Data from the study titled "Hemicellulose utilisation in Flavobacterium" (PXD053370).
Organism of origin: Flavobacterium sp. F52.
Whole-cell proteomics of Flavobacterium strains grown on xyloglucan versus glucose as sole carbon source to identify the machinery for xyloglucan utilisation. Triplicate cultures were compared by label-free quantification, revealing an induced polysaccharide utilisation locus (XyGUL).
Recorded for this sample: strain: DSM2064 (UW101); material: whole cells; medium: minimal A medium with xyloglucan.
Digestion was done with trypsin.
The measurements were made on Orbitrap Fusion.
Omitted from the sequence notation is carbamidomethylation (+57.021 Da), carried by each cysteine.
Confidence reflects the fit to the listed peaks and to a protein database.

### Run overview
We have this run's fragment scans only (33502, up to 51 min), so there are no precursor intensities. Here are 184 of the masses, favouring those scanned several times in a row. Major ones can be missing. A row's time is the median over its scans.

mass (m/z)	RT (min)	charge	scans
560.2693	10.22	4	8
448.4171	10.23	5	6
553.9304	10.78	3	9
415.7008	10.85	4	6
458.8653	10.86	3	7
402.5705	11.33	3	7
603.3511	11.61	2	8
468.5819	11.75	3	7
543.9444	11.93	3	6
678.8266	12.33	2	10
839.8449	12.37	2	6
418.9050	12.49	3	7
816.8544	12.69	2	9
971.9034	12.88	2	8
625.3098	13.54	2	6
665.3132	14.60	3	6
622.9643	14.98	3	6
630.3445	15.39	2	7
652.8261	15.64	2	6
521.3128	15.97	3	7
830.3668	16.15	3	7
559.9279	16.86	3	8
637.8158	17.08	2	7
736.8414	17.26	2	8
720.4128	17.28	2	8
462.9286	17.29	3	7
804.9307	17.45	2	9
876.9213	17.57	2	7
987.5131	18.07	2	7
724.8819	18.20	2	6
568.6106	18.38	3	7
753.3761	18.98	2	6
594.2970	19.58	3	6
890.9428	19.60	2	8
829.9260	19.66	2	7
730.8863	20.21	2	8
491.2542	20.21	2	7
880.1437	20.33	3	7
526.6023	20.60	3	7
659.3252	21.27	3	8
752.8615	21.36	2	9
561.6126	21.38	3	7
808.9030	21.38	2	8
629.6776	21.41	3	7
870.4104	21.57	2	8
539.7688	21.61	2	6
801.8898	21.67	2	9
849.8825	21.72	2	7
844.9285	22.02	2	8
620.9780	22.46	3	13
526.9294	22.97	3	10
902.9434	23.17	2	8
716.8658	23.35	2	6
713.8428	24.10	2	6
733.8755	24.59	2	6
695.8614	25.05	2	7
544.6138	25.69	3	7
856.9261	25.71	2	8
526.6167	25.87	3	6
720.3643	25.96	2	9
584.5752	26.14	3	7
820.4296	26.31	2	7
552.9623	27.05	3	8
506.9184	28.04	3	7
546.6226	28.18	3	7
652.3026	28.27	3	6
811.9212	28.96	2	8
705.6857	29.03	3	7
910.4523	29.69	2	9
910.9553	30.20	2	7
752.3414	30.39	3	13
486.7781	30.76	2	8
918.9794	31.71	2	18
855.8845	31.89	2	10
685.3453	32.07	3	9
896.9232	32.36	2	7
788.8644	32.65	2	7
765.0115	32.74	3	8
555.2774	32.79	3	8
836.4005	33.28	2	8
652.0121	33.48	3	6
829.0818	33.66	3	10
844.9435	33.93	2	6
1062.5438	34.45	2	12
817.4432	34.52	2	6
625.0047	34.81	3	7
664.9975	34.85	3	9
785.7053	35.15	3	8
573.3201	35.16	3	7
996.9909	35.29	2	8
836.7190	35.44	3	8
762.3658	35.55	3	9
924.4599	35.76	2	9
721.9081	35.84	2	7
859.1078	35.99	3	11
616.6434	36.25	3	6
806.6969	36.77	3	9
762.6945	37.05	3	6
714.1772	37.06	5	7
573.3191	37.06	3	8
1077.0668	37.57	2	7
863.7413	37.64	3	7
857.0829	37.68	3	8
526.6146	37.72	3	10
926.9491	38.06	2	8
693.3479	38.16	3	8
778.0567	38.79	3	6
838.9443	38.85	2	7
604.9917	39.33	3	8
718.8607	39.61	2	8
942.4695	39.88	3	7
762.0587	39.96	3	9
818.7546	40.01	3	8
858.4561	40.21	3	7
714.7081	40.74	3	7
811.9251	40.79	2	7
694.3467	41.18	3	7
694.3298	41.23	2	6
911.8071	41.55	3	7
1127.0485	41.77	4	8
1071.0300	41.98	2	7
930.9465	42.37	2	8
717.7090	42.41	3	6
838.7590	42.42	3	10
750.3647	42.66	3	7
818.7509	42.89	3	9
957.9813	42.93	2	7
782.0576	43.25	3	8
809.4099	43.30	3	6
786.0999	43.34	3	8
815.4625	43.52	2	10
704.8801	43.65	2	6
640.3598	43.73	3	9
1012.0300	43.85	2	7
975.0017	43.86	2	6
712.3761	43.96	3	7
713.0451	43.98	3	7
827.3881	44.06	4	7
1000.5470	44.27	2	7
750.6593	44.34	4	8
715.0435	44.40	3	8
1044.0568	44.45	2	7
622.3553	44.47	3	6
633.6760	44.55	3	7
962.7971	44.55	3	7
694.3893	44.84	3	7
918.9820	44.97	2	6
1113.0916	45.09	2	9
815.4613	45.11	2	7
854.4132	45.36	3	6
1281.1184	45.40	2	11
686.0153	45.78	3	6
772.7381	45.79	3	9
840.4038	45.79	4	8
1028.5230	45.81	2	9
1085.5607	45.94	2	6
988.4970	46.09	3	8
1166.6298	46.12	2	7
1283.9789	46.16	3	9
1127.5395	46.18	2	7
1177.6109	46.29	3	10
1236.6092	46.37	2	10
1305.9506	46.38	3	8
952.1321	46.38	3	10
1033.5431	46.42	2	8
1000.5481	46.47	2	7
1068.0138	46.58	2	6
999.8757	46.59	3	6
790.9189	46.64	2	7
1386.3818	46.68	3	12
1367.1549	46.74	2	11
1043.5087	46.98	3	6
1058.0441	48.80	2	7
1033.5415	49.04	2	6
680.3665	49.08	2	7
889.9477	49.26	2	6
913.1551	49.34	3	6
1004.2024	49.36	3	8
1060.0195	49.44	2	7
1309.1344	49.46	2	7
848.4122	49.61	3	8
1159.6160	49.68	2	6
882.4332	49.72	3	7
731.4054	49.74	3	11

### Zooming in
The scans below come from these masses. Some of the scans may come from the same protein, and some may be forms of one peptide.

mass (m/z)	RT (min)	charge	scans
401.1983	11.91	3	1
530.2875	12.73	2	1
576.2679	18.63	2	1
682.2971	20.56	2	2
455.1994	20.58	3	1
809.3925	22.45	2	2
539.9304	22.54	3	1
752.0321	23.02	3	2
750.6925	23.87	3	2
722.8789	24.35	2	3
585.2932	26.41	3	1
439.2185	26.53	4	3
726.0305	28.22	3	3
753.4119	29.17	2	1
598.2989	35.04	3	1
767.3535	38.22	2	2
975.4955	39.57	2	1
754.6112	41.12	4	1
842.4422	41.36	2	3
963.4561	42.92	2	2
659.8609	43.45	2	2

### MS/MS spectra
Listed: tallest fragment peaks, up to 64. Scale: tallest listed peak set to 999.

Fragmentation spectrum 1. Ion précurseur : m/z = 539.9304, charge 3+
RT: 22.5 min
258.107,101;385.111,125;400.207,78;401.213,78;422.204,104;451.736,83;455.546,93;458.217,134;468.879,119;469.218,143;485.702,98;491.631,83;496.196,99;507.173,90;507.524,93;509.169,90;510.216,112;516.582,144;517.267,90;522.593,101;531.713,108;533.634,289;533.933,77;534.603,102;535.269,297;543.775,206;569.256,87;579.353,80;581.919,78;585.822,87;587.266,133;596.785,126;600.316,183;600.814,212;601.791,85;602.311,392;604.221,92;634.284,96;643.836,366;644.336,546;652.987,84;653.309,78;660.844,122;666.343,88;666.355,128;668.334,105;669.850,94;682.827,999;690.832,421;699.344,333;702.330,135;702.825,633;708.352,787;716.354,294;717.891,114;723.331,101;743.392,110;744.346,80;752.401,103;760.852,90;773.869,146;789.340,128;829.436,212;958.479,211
Best hit: AMESLQEINPDKDK (confidence 99%)
Assigned peaks:
543.775 y9^2+
600.316 y10^2+
600.814 y10^2+ iso1
602.311 y5
643.836 y11^2+
644.336 y11^2+ iso1
708.352 y12^2+
716.354 y6
773.869 y13^2+
789.340 b7
829.436 y7
958.479 y8

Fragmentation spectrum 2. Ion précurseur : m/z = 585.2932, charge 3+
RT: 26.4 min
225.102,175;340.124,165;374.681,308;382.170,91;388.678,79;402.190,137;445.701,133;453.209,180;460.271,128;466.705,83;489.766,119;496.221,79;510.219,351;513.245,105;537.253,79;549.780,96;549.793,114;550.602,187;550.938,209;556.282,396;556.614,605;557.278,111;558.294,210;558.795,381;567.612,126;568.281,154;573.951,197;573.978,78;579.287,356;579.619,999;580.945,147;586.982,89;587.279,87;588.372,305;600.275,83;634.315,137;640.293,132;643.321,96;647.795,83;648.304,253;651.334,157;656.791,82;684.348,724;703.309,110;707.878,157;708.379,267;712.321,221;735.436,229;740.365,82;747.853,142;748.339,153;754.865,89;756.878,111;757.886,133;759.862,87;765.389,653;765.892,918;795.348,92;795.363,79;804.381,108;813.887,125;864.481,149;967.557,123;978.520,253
Best hit: SHDLWHNEFKELAK (confidence 99%)
Assigned peaks:
340.124 b3
388.678 b6^2+
445.701 b7^2+
453.209 b4
460.271 y4
489.766 y8^2+
510.219 b8^2+
549.780 y9-NH3^2+
556.282 y13^3+
556.614 y13^3+ iso1
558.294 y9^2+
579.287 prec-H2O^3+
579.619 prec-NH3^3+
588.372 y5
647.795 b10^2+
651.334 y10^2+
703.309 b11-H2O^2+
707.878 y11^2+
708.379 y11^2+ iso1
712.321 b11^2+
735.436 y6
756.878 y12-NH3^2+
759.862 b12-H2O^2+
765.389 y12^2+
765.892 y12^2+ iso1
804.381 b13^2+
864.481 y7
978.520 y8

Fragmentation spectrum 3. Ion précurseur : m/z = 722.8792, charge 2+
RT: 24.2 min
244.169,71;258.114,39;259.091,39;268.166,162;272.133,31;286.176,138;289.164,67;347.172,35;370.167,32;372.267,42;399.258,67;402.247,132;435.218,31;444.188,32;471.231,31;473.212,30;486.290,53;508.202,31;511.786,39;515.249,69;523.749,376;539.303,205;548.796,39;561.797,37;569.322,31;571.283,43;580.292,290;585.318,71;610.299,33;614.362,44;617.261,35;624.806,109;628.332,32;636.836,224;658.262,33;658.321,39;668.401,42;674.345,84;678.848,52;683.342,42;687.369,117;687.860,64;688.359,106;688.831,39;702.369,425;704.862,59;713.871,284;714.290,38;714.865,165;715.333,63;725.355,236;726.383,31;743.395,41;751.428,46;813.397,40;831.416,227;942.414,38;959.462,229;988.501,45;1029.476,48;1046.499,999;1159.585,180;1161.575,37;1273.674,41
Best hit: ATLISQEYHLNR (confidence 99%)
Source protein: Putative membrane protein (NU08_3154, A0A444VWI9, Flavobacterium anhuiense)
Assigned peaks:
268.166 b3-H2O
272.133 y2-NH3
286.176 b3
289.164 y2
399.258 b4
402.247 y3
471.231 y7-H2O^2+
486.290 b5
508.202 internal SQEY
515.249 y8-NH3^2+
523.749 y8^2+
539.303 y4
571.283 y9-H2O^2+
580.292 y9^2+
614.362 b6
628.332 y10-NH3^2+
636.836 y10^2+
678.848 y11-NH3^2+
687.369 y11^2+
702.369 y5
713.871 prec-H2O^2+
743.395 b7
813.397 y6-H2O
831.416 y6
959.462 y7
1029.476 y8-NH3
1046.499 y8
1159.585 y9

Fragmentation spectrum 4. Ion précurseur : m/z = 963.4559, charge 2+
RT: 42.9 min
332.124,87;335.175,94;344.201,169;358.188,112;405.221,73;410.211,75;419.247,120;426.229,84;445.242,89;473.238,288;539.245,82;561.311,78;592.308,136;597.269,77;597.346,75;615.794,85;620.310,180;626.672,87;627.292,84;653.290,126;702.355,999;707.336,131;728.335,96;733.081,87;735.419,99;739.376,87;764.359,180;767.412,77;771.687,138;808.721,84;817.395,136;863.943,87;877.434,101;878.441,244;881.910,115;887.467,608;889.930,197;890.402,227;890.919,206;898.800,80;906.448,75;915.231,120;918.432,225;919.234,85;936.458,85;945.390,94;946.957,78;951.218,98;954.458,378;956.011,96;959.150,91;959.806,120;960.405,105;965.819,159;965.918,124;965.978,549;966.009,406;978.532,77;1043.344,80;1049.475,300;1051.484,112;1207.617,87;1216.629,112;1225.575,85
Best hit: FPVEFSGIMTDPWGNTK (confidence 99%)
Source protein: Protein YceI (yceI_1, A0AAC9GH56, Flavobacterium anhuiense)
Assigned peaks:
344.201 b3
445.242 a4
473.238 b4
620.310 b5
702.355 y6
707.336 b6
764.359 b7
817.395 y7
877.434 b8
889.930 y16^2+
918.432 y8
954.458 prec-H2O^2+
1049.475 y9

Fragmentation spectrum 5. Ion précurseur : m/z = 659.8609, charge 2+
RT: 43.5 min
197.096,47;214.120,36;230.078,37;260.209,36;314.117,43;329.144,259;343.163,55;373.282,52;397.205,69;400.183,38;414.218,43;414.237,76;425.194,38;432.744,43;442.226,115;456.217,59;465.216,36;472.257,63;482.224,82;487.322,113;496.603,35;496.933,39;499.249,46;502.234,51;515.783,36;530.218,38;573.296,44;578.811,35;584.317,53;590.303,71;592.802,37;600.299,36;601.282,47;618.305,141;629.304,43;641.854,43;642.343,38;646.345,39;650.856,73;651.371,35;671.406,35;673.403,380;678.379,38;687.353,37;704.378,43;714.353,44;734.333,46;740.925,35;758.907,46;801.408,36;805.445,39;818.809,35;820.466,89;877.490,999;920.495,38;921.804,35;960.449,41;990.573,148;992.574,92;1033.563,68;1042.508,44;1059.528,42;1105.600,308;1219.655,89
Best hit: VNDLGFWNLIK (confidence 99%)
Assigned peaks:
197.096 b2-NH3
214.120 b2
230.078 internal ND
329.144 b3
343.163 internal NDL
373.282 y3
400.183 internal NDLG
414.237 a4
442.226 b4
482.224 b5-NH3
487.322 y4
499.249 b5
629.304 b6-NH3
650.856 prec-H2O^2+
673.403 y5
820.466 y6
877.490 y7
990.573 y8
1042.508 b9-NH3
1059.528 b9
1105.600 y9
1219.655 y10

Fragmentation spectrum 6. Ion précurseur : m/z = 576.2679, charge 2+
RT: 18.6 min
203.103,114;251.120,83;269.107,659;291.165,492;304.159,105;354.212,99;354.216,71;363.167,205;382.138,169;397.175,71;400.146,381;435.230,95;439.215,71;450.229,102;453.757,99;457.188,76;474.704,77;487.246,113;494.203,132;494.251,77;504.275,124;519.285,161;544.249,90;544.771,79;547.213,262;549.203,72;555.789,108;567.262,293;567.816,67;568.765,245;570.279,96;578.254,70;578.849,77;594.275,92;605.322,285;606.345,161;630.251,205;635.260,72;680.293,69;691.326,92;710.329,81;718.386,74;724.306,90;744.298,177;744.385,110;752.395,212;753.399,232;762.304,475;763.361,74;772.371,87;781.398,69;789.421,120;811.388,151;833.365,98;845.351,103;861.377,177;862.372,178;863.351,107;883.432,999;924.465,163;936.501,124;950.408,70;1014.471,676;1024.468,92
Best hit: HMMFTNVSGK (confidence 99%)
Source protein: Protein YceI (yceI_1, A0AAC9GH56, Flavobacterium anhuiense)
Assigned peaks:
269.107 b2
291.165 y3
363.167 internal FTN
382.138 b3-H2O
400.146 b3
474.704 b8^2+
487.246 y5-NH3
494.203 b9-H2O^2+
504.275 y5
547.213 b4
567.262 prec-H2O^2+
605.322 y6
630.251 b5-H2O
744.298 b6-H2O
752.395 y7
762.304 b6
861.377 b7
883.432 y8
1014.471 y9

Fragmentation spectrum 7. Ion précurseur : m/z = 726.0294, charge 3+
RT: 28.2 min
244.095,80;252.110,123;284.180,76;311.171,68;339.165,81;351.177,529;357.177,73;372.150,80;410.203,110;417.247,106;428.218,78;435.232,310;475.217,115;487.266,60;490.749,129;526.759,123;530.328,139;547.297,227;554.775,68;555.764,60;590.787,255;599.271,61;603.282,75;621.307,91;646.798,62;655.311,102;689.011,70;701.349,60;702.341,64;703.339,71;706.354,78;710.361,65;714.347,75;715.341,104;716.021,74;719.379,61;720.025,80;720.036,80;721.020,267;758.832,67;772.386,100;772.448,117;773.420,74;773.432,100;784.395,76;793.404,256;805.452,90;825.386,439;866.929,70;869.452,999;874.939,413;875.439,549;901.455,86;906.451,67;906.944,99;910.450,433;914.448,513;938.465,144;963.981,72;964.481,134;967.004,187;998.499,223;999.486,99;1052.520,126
Best hit: ENIAYGKPDATDEEIIQAAK (confidence 90%)
Source protein: ABC transporter, permease/ATP-binding protein (BB050_03725, A0AAC9D591, Flavobacterium anhuiense)
Assigned peaks:
244.095 b2
339.165 b3-H2O
357.177 b3
410.203 b4-H2O
417.247 y4
428.218 b4
530.328 y5
720.025 prec-H2O^3+
758.832 b14-NH3^2+
772.448 y7
784.395 y15-H2O^2+
793.404 y15^2+
874.939 y16^2+
875.439 y16^2+ iso1
901.455 y17-H2O^2+
910.450 y17^2+
967.004 y18^2+
998.499 y9-H2O
999.486 y9-NH3
Likely also present: NHVPVYDLNQEPLM[+15.9949]DIHK, charge 3, m/z 726.69; its peaks: b2 252.110, b3 351.177, b5 547.297, b6 710.361, b7 825.386, y7 869.452, b9 1052.520

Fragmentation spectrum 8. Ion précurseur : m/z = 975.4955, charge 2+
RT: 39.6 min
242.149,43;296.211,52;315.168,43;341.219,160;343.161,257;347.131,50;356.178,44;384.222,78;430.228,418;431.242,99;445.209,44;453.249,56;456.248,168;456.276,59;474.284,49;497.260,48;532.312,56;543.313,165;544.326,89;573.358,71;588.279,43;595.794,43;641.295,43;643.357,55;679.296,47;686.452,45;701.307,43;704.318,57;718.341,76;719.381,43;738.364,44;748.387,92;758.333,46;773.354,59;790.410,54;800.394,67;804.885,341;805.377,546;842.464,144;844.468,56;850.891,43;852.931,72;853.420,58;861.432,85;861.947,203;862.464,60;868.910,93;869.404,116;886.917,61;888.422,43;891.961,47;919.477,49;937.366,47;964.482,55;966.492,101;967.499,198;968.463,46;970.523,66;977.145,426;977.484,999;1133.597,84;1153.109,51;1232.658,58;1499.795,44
Best hit: DINLFDVYQGNKLPEGK (confidence 99%)
Assigned peaks:
315.168 a3
341.219 internal INL
343.161 b3
430.228 y4
456.248 b4
543.313 y5
701.307 b6-NH3
718.341 b6
800.394 b7-NH3
842.464 y8
852.931 y15-NH3^2+
861.432 y15^2+
966.492 prec-H2O^2+
970.523 y9
1133.597 y10
1232.658 y11

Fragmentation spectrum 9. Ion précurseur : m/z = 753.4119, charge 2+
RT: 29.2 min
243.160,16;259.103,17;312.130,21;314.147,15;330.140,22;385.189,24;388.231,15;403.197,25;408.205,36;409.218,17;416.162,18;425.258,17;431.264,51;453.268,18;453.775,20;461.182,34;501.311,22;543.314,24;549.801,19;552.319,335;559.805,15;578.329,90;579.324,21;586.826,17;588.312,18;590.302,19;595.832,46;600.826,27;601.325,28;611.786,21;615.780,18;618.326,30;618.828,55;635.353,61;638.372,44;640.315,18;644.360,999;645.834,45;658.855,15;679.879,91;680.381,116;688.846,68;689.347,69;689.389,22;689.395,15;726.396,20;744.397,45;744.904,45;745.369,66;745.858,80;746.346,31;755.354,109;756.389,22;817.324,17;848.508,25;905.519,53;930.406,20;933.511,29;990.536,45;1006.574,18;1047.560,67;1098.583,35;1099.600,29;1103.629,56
Best hit: FAPSPTGPLHIGGVR (confidence 99%)
Source protein: Glutamate--tRNA ligase (gltX, A0ABY0LFA9, Flavobacterium anhuiense)
Assigned peaks:
385.189 b4-H2O
388.231 y4
403.197 b4
453.268 y9^2+
501.311 y5
543.314 y11-H2O^2+
552.319 y11^2+
559.805 b11^2+
586.826 y12-H2O^2+
588.312 b12^2+
595.832 y12^2+
635.353 y13-H2O^2+
638.372 y6
640.315 b7-H2O
644.360 y13^2+
679.879 y14^2+
680.381 y14^2+ iso1
744.904 prec-NH3^2+
848.508 y8
905.519 y9
1006.574 y10
1103.629 y11
Likely also present: MSGGGAGGGGQIFNIGK, charge 2, m/z 754.37; its peaks: b6 461.182, y5 578.329, b11 817.324, b12 930.406, y9 933.511, y10 990.536, y11 1047.560

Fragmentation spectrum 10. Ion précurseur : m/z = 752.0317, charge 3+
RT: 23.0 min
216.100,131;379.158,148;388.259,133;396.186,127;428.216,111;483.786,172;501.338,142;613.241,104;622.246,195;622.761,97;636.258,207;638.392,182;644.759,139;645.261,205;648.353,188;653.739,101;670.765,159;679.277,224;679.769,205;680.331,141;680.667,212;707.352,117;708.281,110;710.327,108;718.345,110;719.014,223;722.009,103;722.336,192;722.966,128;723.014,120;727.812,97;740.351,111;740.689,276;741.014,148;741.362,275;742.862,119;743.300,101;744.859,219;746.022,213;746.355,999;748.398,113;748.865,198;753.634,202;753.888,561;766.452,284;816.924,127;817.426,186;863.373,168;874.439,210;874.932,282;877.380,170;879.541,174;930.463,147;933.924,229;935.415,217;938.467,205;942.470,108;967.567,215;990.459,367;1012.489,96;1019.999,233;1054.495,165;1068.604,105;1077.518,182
Best hit: TNYQDHAENNTSLQHLIQK (confidence 99%)
Assigned peaks:
216.100 b2
379.158 b3
388.259 y3
483.786 y8^2+
501.338 y4
622.246 b5
636.258 b11-NH3^2+
638.392 y5
644.759 b11^2+
645.261 b11^2+ iso1
648.353 y11^2+
679.277 b12-H2O^2+
679.769 b12-NH3^2+
680.331 y17^3+
680.667 y17^3+ iso1
718.345 y18^3+
746.022 prec-H2O^3+
746.355 prec-NH3^3+
748.398 y13^2+
766.452 y6
816.924 y14^2+
817.426 y14^2+ iso1
874.439 y15^2+
877.380 b15^2+
879.541 y7
933.924 b16^2+
938.467 y16^2+
990.459 b17^2+
1019.999 y17^2+
1054.495 b18^2+

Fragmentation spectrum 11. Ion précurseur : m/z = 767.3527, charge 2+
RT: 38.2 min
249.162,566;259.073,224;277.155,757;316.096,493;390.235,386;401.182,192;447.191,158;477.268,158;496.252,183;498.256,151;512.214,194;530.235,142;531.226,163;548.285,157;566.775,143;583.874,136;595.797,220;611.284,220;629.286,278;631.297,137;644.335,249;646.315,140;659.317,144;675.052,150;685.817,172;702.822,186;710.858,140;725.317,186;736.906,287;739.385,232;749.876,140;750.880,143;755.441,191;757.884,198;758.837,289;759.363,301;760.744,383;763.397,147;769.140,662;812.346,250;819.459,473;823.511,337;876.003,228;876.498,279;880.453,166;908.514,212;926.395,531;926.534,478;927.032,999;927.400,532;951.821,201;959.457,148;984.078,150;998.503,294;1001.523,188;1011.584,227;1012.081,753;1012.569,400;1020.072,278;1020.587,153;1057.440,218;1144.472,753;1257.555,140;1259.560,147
Best hit: YLISMNSNDWYK (confidence 99%)
Assigned peaks:
249.162 a2
277.155 b2
390.235 b3
477.268 b4
496.252 y3
611.284 y4
629.286 y10^2+
685.817 y11^2+
725.317 y5
758.837 prec-NH3^2+
812.346 y6
926.395 y7
927.400 y7 iso1
1057.440 y8
1144.472 y9
1257.555 y10

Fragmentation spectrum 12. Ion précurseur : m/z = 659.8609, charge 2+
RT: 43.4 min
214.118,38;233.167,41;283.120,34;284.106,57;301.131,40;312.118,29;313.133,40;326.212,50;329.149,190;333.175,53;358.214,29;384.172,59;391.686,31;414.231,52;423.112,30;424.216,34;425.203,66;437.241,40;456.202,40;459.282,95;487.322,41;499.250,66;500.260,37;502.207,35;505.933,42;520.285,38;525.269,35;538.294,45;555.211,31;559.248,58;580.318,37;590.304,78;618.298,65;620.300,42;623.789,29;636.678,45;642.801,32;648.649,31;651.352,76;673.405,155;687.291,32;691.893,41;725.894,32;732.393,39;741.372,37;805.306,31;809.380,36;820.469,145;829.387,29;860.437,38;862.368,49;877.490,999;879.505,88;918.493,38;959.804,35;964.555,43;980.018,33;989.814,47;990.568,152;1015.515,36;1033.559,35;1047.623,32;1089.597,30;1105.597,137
The same precursor as scan 5 and at about the same time. The peaks in common include scan 5's b2, b5, y4, y5, y6, y7, y8 and y9.
Best hit: VNDLGFWNLIK (confidence 99%)
Assigned peaks:
214.118 b2
312.118 b3-NH3
424.216 b4-H2O
425.203 b4-NH3
487.322 y4
499.250 b5
651.352 prec-NH3^2+
673.405 y5
820.469 y6
877.490 y7
990.568 y8
1105.597 y9

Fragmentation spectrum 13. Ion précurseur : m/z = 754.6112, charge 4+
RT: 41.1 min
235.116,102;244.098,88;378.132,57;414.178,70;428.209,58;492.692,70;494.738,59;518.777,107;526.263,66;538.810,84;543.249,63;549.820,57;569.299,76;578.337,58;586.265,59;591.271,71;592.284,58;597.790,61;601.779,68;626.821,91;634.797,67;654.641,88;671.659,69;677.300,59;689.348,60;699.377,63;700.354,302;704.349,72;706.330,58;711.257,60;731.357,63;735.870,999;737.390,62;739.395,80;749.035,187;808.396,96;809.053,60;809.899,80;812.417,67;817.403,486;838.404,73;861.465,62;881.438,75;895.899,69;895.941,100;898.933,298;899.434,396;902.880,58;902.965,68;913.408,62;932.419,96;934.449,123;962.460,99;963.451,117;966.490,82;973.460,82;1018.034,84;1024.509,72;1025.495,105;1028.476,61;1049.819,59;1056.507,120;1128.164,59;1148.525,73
Best hit: YADQLINSGWAYYAFDTPEALDAHRK (confidence 90%)
Source protein: Glutamate--tRNA ligase (gltX, A0ABY0LFA9, Flavobacterium anhuiense)
Assigned peaks:
428.209 internal ADQL
518.777 y9^2+
569.299 y10^2+
591.271 b5
626.821 y11^2+
700.354 y12^2+
704.349 b6
735.870 y13^2+
808.396 y14-H2O^2+
809.053 y21^3+
817.403 y14^2+
898.933 y15^2+
899.434 y15^2+ iso1
934.449 y16^2+
962.460 b9
1148.525 b10

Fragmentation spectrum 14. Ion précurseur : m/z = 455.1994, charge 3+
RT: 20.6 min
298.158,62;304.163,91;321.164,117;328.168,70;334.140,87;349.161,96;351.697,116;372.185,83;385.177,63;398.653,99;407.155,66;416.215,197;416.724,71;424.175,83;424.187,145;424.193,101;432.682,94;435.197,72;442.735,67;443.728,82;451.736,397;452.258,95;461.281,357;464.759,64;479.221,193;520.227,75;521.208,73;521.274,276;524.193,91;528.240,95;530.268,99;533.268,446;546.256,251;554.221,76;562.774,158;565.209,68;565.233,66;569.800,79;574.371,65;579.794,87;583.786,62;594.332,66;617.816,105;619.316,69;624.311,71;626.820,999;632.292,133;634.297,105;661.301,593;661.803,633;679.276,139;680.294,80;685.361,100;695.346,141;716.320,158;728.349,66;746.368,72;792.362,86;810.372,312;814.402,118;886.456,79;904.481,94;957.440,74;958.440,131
Best hit: SGDFFDAENHPK (confidence 90%)
Source protein: Protein YceI (yceI_1, A0AAC9GH56, Flavobacterium anhuiense)
Assigned peaks:
407.155 b4
479.221 y8^2+
554.221 b5
624.311 y5
695.346 y6
792.362 y7-H2O
810.372 y7
957.440 y8

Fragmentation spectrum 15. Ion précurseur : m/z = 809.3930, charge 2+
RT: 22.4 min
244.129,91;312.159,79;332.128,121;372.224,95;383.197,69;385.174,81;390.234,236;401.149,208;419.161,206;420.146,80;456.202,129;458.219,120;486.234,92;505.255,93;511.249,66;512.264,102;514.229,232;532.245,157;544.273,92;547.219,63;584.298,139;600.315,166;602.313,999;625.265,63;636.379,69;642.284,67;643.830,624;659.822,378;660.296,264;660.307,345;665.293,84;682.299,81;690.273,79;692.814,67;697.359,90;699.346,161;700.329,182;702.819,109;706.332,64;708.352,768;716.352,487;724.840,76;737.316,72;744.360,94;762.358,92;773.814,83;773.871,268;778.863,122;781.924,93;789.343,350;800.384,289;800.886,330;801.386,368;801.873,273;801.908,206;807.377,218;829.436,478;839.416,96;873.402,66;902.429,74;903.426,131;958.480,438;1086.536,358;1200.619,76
The same neutral mass as scan 1, at another charge and at about the same time. Shared peaks include scan 1's y5, y6, y7, y8, y10^2+, y11^2+, y12^2+ and y13^2+.
Best hit: AMESLQEINPDKDK (confidence 99%)
Assigned peaks:
244.129 y2-H2O
332.128 b3
372.224 y3-H2O
390.234 y3
401.149 b4-H2O
419.161 b4
505.255 y4
514.229 b5-H2O
532.245 b5
584.298 y5-H2O
600.315 y10^2+
602.313 y5
642.284 b6-H2O
643.830 y11^2+
660.307 b6
699.346 y12-H2O^2+
708.352 y12^2+
716.352 y6
773.871 y13^2+
789.343 b7
800.384 prec-H2O^2+
800.886 prec-NH3^2+
801.386 prec-NH3^2+ iso1
829.436 y7
902.429 b8
958.480 y8
1086.536 y9

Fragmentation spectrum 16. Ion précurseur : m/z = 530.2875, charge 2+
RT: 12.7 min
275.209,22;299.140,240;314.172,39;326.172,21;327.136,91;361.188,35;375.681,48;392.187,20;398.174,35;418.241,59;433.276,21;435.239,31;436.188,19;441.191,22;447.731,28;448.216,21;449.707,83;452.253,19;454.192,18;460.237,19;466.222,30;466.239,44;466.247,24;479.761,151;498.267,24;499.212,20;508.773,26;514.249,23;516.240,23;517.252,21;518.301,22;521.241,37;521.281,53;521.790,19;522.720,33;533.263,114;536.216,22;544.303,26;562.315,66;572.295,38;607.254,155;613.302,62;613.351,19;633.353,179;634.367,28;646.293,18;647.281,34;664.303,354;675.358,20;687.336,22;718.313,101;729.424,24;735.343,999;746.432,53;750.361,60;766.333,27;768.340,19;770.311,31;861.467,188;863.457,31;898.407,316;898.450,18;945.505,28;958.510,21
Best hit: TPDLAEASKK (confidence 99%)
Assigned peaks:
275.209 y2
433.276 y4
479.761 y9^2+
521.281 prec-H2O^2+
544.303 y5-H2O
562.315 y5
633.353 y6
729.424 y7-NH3
746.432 y7
861.467 y8
958.510 y9
Likely also present: YYAMDRDK, charge 2, m/z 531.24; its peaks: y3 418.241, y4 533.263, y5 664.303, y6 735.343, y7 898.407

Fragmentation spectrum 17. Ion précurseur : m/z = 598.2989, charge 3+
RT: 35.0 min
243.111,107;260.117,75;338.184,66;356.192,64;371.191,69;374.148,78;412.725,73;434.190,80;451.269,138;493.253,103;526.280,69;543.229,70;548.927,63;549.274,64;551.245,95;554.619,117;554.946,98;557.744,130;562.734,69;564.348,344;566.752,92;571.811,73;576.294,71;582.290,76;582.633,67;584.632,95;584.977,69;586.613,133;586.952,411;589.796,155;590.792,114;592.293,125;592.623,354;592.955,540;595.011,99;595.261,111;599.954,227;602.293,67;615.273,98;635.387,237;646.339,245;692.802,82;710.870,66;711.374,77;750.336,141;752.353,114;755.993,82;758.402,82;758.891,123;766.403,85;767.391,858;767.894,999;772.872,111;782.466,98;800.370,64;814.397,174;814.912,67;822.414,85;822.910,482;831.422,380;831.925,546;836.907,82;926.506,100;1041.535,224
Best hit: MQNQLHN[+0.9840]GSFAILYR (confidence 99%)
Source protein: DNA 3'-5' helicase (NU08_4146, A0A444VTF7, Flavobacterium anhuiense)
Assigned peaks:
338.184 y2
356.192 internal NQL
374.148 b3
434.190 b7^2+
451.269 y3
493.253 internal NQLH
554.619 y14^3+
564.348 y4
589.796 y10^2+
592.293 prec-H2O^3+
592.623 prec-NH3^3+
592.955 prec-NH3^3+ iso1
615.273 b11^2+
635.387 y5
646.339 y11^2+
752.353 b6
758.402 y13-H2O^2+
758.891 y13-NH3^2+
767.391 y13^2+
767.894 y13^2+ iso1
782.466 y6
822.414 y14-H2O^2+
822.910 y14-NH3^2+
831.422 y14^2+
831.925 y14^2+ iso1
926.506 y8
1041.535 y9

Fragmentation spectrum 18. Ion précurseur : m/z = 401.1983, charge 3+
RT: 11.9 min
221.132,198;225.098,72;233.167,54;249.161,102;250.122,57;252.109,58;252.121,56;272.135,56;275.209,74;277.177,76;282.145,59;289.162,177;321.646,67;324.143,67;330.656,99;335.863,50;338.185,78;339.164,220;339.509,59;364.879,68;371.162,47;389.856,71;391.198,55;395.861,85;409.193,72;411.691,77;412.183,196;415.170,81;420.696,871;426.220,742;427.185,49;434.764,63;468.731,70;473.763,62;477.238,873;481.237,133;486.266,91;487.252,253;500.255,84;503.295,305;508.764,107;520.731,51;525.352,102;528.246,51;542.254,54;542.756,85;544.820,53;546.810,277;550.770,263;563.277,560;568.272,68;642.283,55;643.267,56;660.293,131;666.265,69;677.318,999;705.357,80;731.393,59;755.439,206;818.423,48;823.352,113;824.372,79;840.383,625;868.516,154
Best hit: TFIYNHHNR (confidence 99%)
Source protein: Glutamate--tRNA ligase (gltX, A0ABY0LFA9, Flavobacterium anhuiense)
Assigned peaks:
252.109 internal NH
272.135 y2-NH3
282.145 y4^2+
289.162 y2
339.164 y5^2+
391.198 internal IYN
409.193 y3-NH3
412.183 y6-NH3^2+
415.170 internal YNH
420.696 y6^2+
426.220 y3
477.238 y7^2+
542.254 y8-NH3^2+
550.770 y8^2+
563.277 y4
660.293 y5-NH3
677.318 y5
823.352 y6-NH3
840.383 y6

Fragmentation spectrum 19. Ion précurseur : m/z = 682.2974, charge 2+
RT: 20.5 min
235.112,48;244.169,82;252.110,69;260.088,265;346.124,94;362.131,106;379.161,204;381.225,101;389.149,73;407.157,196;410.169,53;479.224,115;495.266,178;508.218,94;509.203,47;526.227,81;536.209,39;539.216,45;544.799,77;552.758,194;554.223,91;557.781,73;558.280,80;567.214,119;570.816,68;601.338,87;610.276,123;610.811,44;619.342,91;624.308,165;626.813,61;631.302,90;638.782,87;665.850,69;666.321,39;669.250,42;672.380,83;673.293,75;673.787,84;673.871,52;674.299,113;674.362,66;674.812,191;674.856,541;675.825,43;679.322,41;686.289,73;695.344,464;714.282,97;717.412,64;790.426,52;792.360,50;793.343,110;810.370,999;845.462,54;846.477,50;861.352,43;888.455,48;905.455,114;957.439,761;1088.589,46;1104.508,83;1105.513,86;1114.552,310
The same neutral mass as scan 14, at another charge and at about the same time. Shared peaks include that scan's b4, b5, y5, y6, y7, y8 and y8^2+.
Best hit: SGDFFDAENHPK (confidence 99%)
Source protein: Protein YceI (yceI_1, A0AAC9GH56, Flavobacterium anhuiense)
Assigned peaks:
252.110 internal NH
260.088 b3
379.161 a4
381.225 y3
389.149 b4-H2O
407.157 b4
410.169 internal DFF
479.224 y8^2+
495.266 y4
526.227 a5
536.209 b5-H2O
552.758 y9^2+
554.223 b5
610.276 y10^2+
624.308 y5
638.782 y11^2+
669.250 b6
673.293 prec-H2O^2+
673.787 prec-NH3^2+
695.344 y6
792.360 y7-H2O
793.343 y7-NH3
810.370 y7
957.439 y8
1104.508 y9
1105.513 y9 iso1

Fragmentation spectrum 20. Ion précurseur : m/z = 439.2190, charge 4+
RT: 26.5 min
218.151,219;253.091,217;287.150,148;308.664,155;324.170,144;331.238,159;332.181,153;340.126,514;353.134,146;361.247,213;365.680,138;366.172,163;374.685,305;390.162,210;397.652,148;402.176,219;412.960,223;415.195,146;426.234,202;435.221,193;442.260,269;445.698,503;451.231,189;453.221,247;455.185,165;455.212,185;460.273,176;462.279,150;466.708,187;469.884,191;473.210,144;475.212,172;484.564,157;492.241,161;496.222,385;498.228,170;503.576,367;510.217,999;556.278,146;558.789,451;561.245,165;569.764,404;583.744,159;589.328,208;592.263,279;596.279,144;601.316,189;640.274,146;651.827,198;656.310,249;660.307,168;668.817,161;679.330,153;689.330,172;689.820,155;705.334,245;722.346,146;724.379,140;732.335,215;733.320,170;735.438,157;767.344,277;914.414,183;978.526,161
The same neutral mass as scan 2, in a different charge state and at about the same time. Shared peaks include that scan's b3, b7^2+, b8^2+, y4, y6, y8 and y13^3+.
Best hit: SHDLWHNEFKELAK (confidence 99%)
Assigned peaks:
218.151 y2
331.238 y3
340.126 b3
415.195 internal DLW
442.260 y4-H2O
445.698 b7^2+
460.273 y4
475.212 b11^3+
510.217 b8^2+
556.278 y13^3+
583.744 b9^2+
735.438 y6
978.526 y8

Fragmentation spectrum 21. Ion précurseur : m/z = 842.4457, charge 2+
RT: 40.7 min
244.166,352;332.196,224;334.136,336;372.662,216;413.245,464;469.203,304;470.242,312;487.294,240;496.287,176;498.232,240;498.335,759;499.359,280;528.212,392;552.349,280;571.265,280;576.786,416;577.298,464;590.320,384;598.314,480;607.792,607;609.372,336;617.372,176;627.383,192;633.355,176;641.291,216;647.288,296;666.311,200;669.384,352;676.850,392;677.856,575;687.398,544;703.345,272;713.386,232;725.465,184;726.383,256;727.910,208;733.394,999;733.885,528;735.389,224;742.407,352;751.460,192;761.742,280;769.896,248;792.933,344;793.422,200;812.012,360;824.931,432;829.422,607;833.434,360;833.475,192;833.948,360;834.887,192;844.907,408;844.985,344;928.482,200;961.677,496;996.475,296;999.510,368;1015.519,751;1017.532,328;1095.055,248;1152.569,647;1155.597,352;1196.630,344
Best hit: FALSLHSWDEPLIR (confidence 99%)
Assigned peaks:
332.196 b3
498.335 y4
528.212 internal WDEP
576.786 y9^2+
609.372 y5-H2O
627.383 y5
669.384 b6
676.850 y11^2+
733.394 y12^2+
742.407 y6
833.434 prec-H2O^2+
833.948 prec-NH3^2+
928.482 y7
1015.519 y8
1152.569 y9

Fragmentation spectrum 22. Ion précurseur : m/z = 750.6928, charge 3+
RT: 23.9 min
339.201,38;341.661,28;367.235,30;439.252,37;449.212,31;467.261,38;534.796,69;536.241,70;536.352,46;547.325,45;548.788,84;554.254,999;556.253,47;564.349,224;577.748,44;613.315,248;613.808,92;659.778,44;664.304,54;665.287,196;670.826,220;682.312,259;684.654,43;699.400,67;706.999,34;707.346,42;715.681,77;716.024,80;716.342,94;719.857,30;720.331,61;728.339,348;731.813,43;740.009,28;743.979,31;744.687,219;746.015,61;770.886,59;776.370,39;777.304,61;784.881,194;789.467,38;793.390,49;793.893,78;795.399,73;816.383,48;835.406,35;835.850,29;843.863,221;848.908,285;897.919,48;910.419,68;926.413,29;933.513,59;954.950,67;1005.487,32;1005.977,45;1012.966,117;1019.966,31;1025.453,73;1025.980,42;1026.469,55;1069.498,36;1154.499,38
Best hit: PKPIQPQSGYEDDIQPDVHS (confidence 99%)
Assigned peaks:
339.201 internal PIQ
341.661 y6^2+
449.212 internal PDVH
467.261 b9^2+
536.241 y5-H2O
536.352 a5
547.325 b5-NH3
548.788 b10^2+
554.254 y5
564.349 b5
577.748 y10^2+
613.315 b11^2+
664.304 y6-H2O
665.287 y6-NH3
670.826 b12^2+
682.312 y6
728.339 b13^2+
744.687 prec-H2O^3+
776.370 b14-NH3^2+
784.881 b14^2+
789.467 b7
795.399 y7
843.863 y15^2+
848.908 b15^2+
910.419 y8
933.513 b9
954.950 b17^2+
1012.966 y18^2+
1025.453 y9
1154.499 y10

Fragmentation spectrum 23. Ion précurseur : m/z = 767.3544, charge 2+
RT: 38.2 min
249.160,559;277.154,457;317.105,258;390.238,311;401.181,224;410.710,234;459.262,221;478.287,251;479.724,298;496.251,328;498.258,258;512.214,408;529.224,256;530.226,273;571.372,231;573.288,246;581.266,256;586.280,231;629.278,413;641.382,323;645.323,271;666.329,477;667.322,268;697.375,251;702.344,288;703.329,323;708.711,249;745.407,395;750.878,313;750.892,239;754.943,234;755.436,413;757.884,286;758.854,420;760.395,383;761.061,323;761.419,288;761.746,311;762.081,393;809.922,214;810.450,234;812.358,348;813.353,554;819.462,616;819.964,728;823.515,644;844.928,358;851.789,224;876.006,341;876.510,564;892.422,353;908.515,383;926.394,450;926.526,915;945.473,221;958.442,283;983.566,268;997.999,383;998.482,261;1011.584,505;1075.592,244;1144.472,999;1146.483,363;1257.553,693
The same precursor as scan 11 and at about the same time. The peaks in common include that scan's b2, b3, y3, y6, y7, y9, y10 and y10^2+.
Best hit: YLISMNSNDWYK (confidence 99%)
Assigned peaks:
249.160 a2
277.154 b2
390.238 b3
459.262 b4-H2O
496.251 y3
529.224 y8^2+
629.278 y10^2+
812.358 y6
926.394 y7
1144.472 y9
1257.553 y10

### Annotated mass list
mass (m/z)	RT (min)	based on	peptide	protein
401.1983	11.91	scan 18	TFIYNHHNR	gltX
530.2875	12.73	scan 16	TPDLAEASKK	-
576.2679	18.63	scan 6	HMMFTNVSGK	Protein YceI (A0AAC9GH56)
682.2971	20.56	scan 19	SGDFFDAENHPK	Protein YceI (A0AAC9GH56)
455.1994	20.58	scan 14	SGDFFDAENHPK	Protein YceI (A0AAC9GH56)
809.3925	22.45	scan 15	AMESLQEINPDKDK	-
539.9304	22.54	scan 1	AMESLQEINPDKDK	-
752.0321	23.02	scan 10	TNYQDHAENNTSLQHLIQK	-
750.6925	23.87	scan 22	PKPIQPQSGYEDDIQPDVHS	-
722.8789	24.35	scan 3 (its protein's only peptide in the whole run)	ATLISQEYHLNR	Putative membrane protein (A0A444VWI9) (rests on one peptide)
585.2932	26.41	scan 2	SHDLWHNEFKELAK	-
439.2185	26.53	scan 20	SHDLWHNEFKELAK	-
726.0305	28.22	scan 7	ENIAYGKPDATDEEIIQAAK	ABC transporter, permease/ATP-binding protein (A0AAC9D591)
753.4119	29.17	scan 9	FAPSPTGPLHIGGVR	gltX
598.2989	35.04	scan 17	MQNQLHN[+0.9840]GSFAILYR	DNA 3'-5' helicase (A0A444VTF7)
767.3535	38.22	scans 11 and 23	YLISMNSNDWYK	-
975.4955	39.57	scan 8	DINLFDVYQGNKLPEGK	-
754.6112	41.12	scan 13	YADQLINSGWAYYAFDTPEALDAHRK	gltX
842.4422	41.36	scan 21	FALSLHSWDEPLIR	-
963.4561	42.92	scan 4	FPVEFSGIMTDPWGNTK	Protein YceI (A0AAC9GH56)
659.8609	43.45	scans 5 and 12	VNDLGFWNLIK	-

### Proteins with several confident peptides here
- Scans 4, 6, 14 and 19: 3 peptides of Protein YceI (yceI_1, A0AAC9GH56, Flavobacterium anhuiense). These scans cover residues 21-30, 72-83 and 116-132 of its 177 residues.
- Scans 9, 13 and 18: 3 peptides of Glutamate--tRNA ligase (gltX, A0ABY0LFA9, Flavobacterium anhuiense). These scans cover residues 16-30, 102-127 and 135-143 of its 508 residues.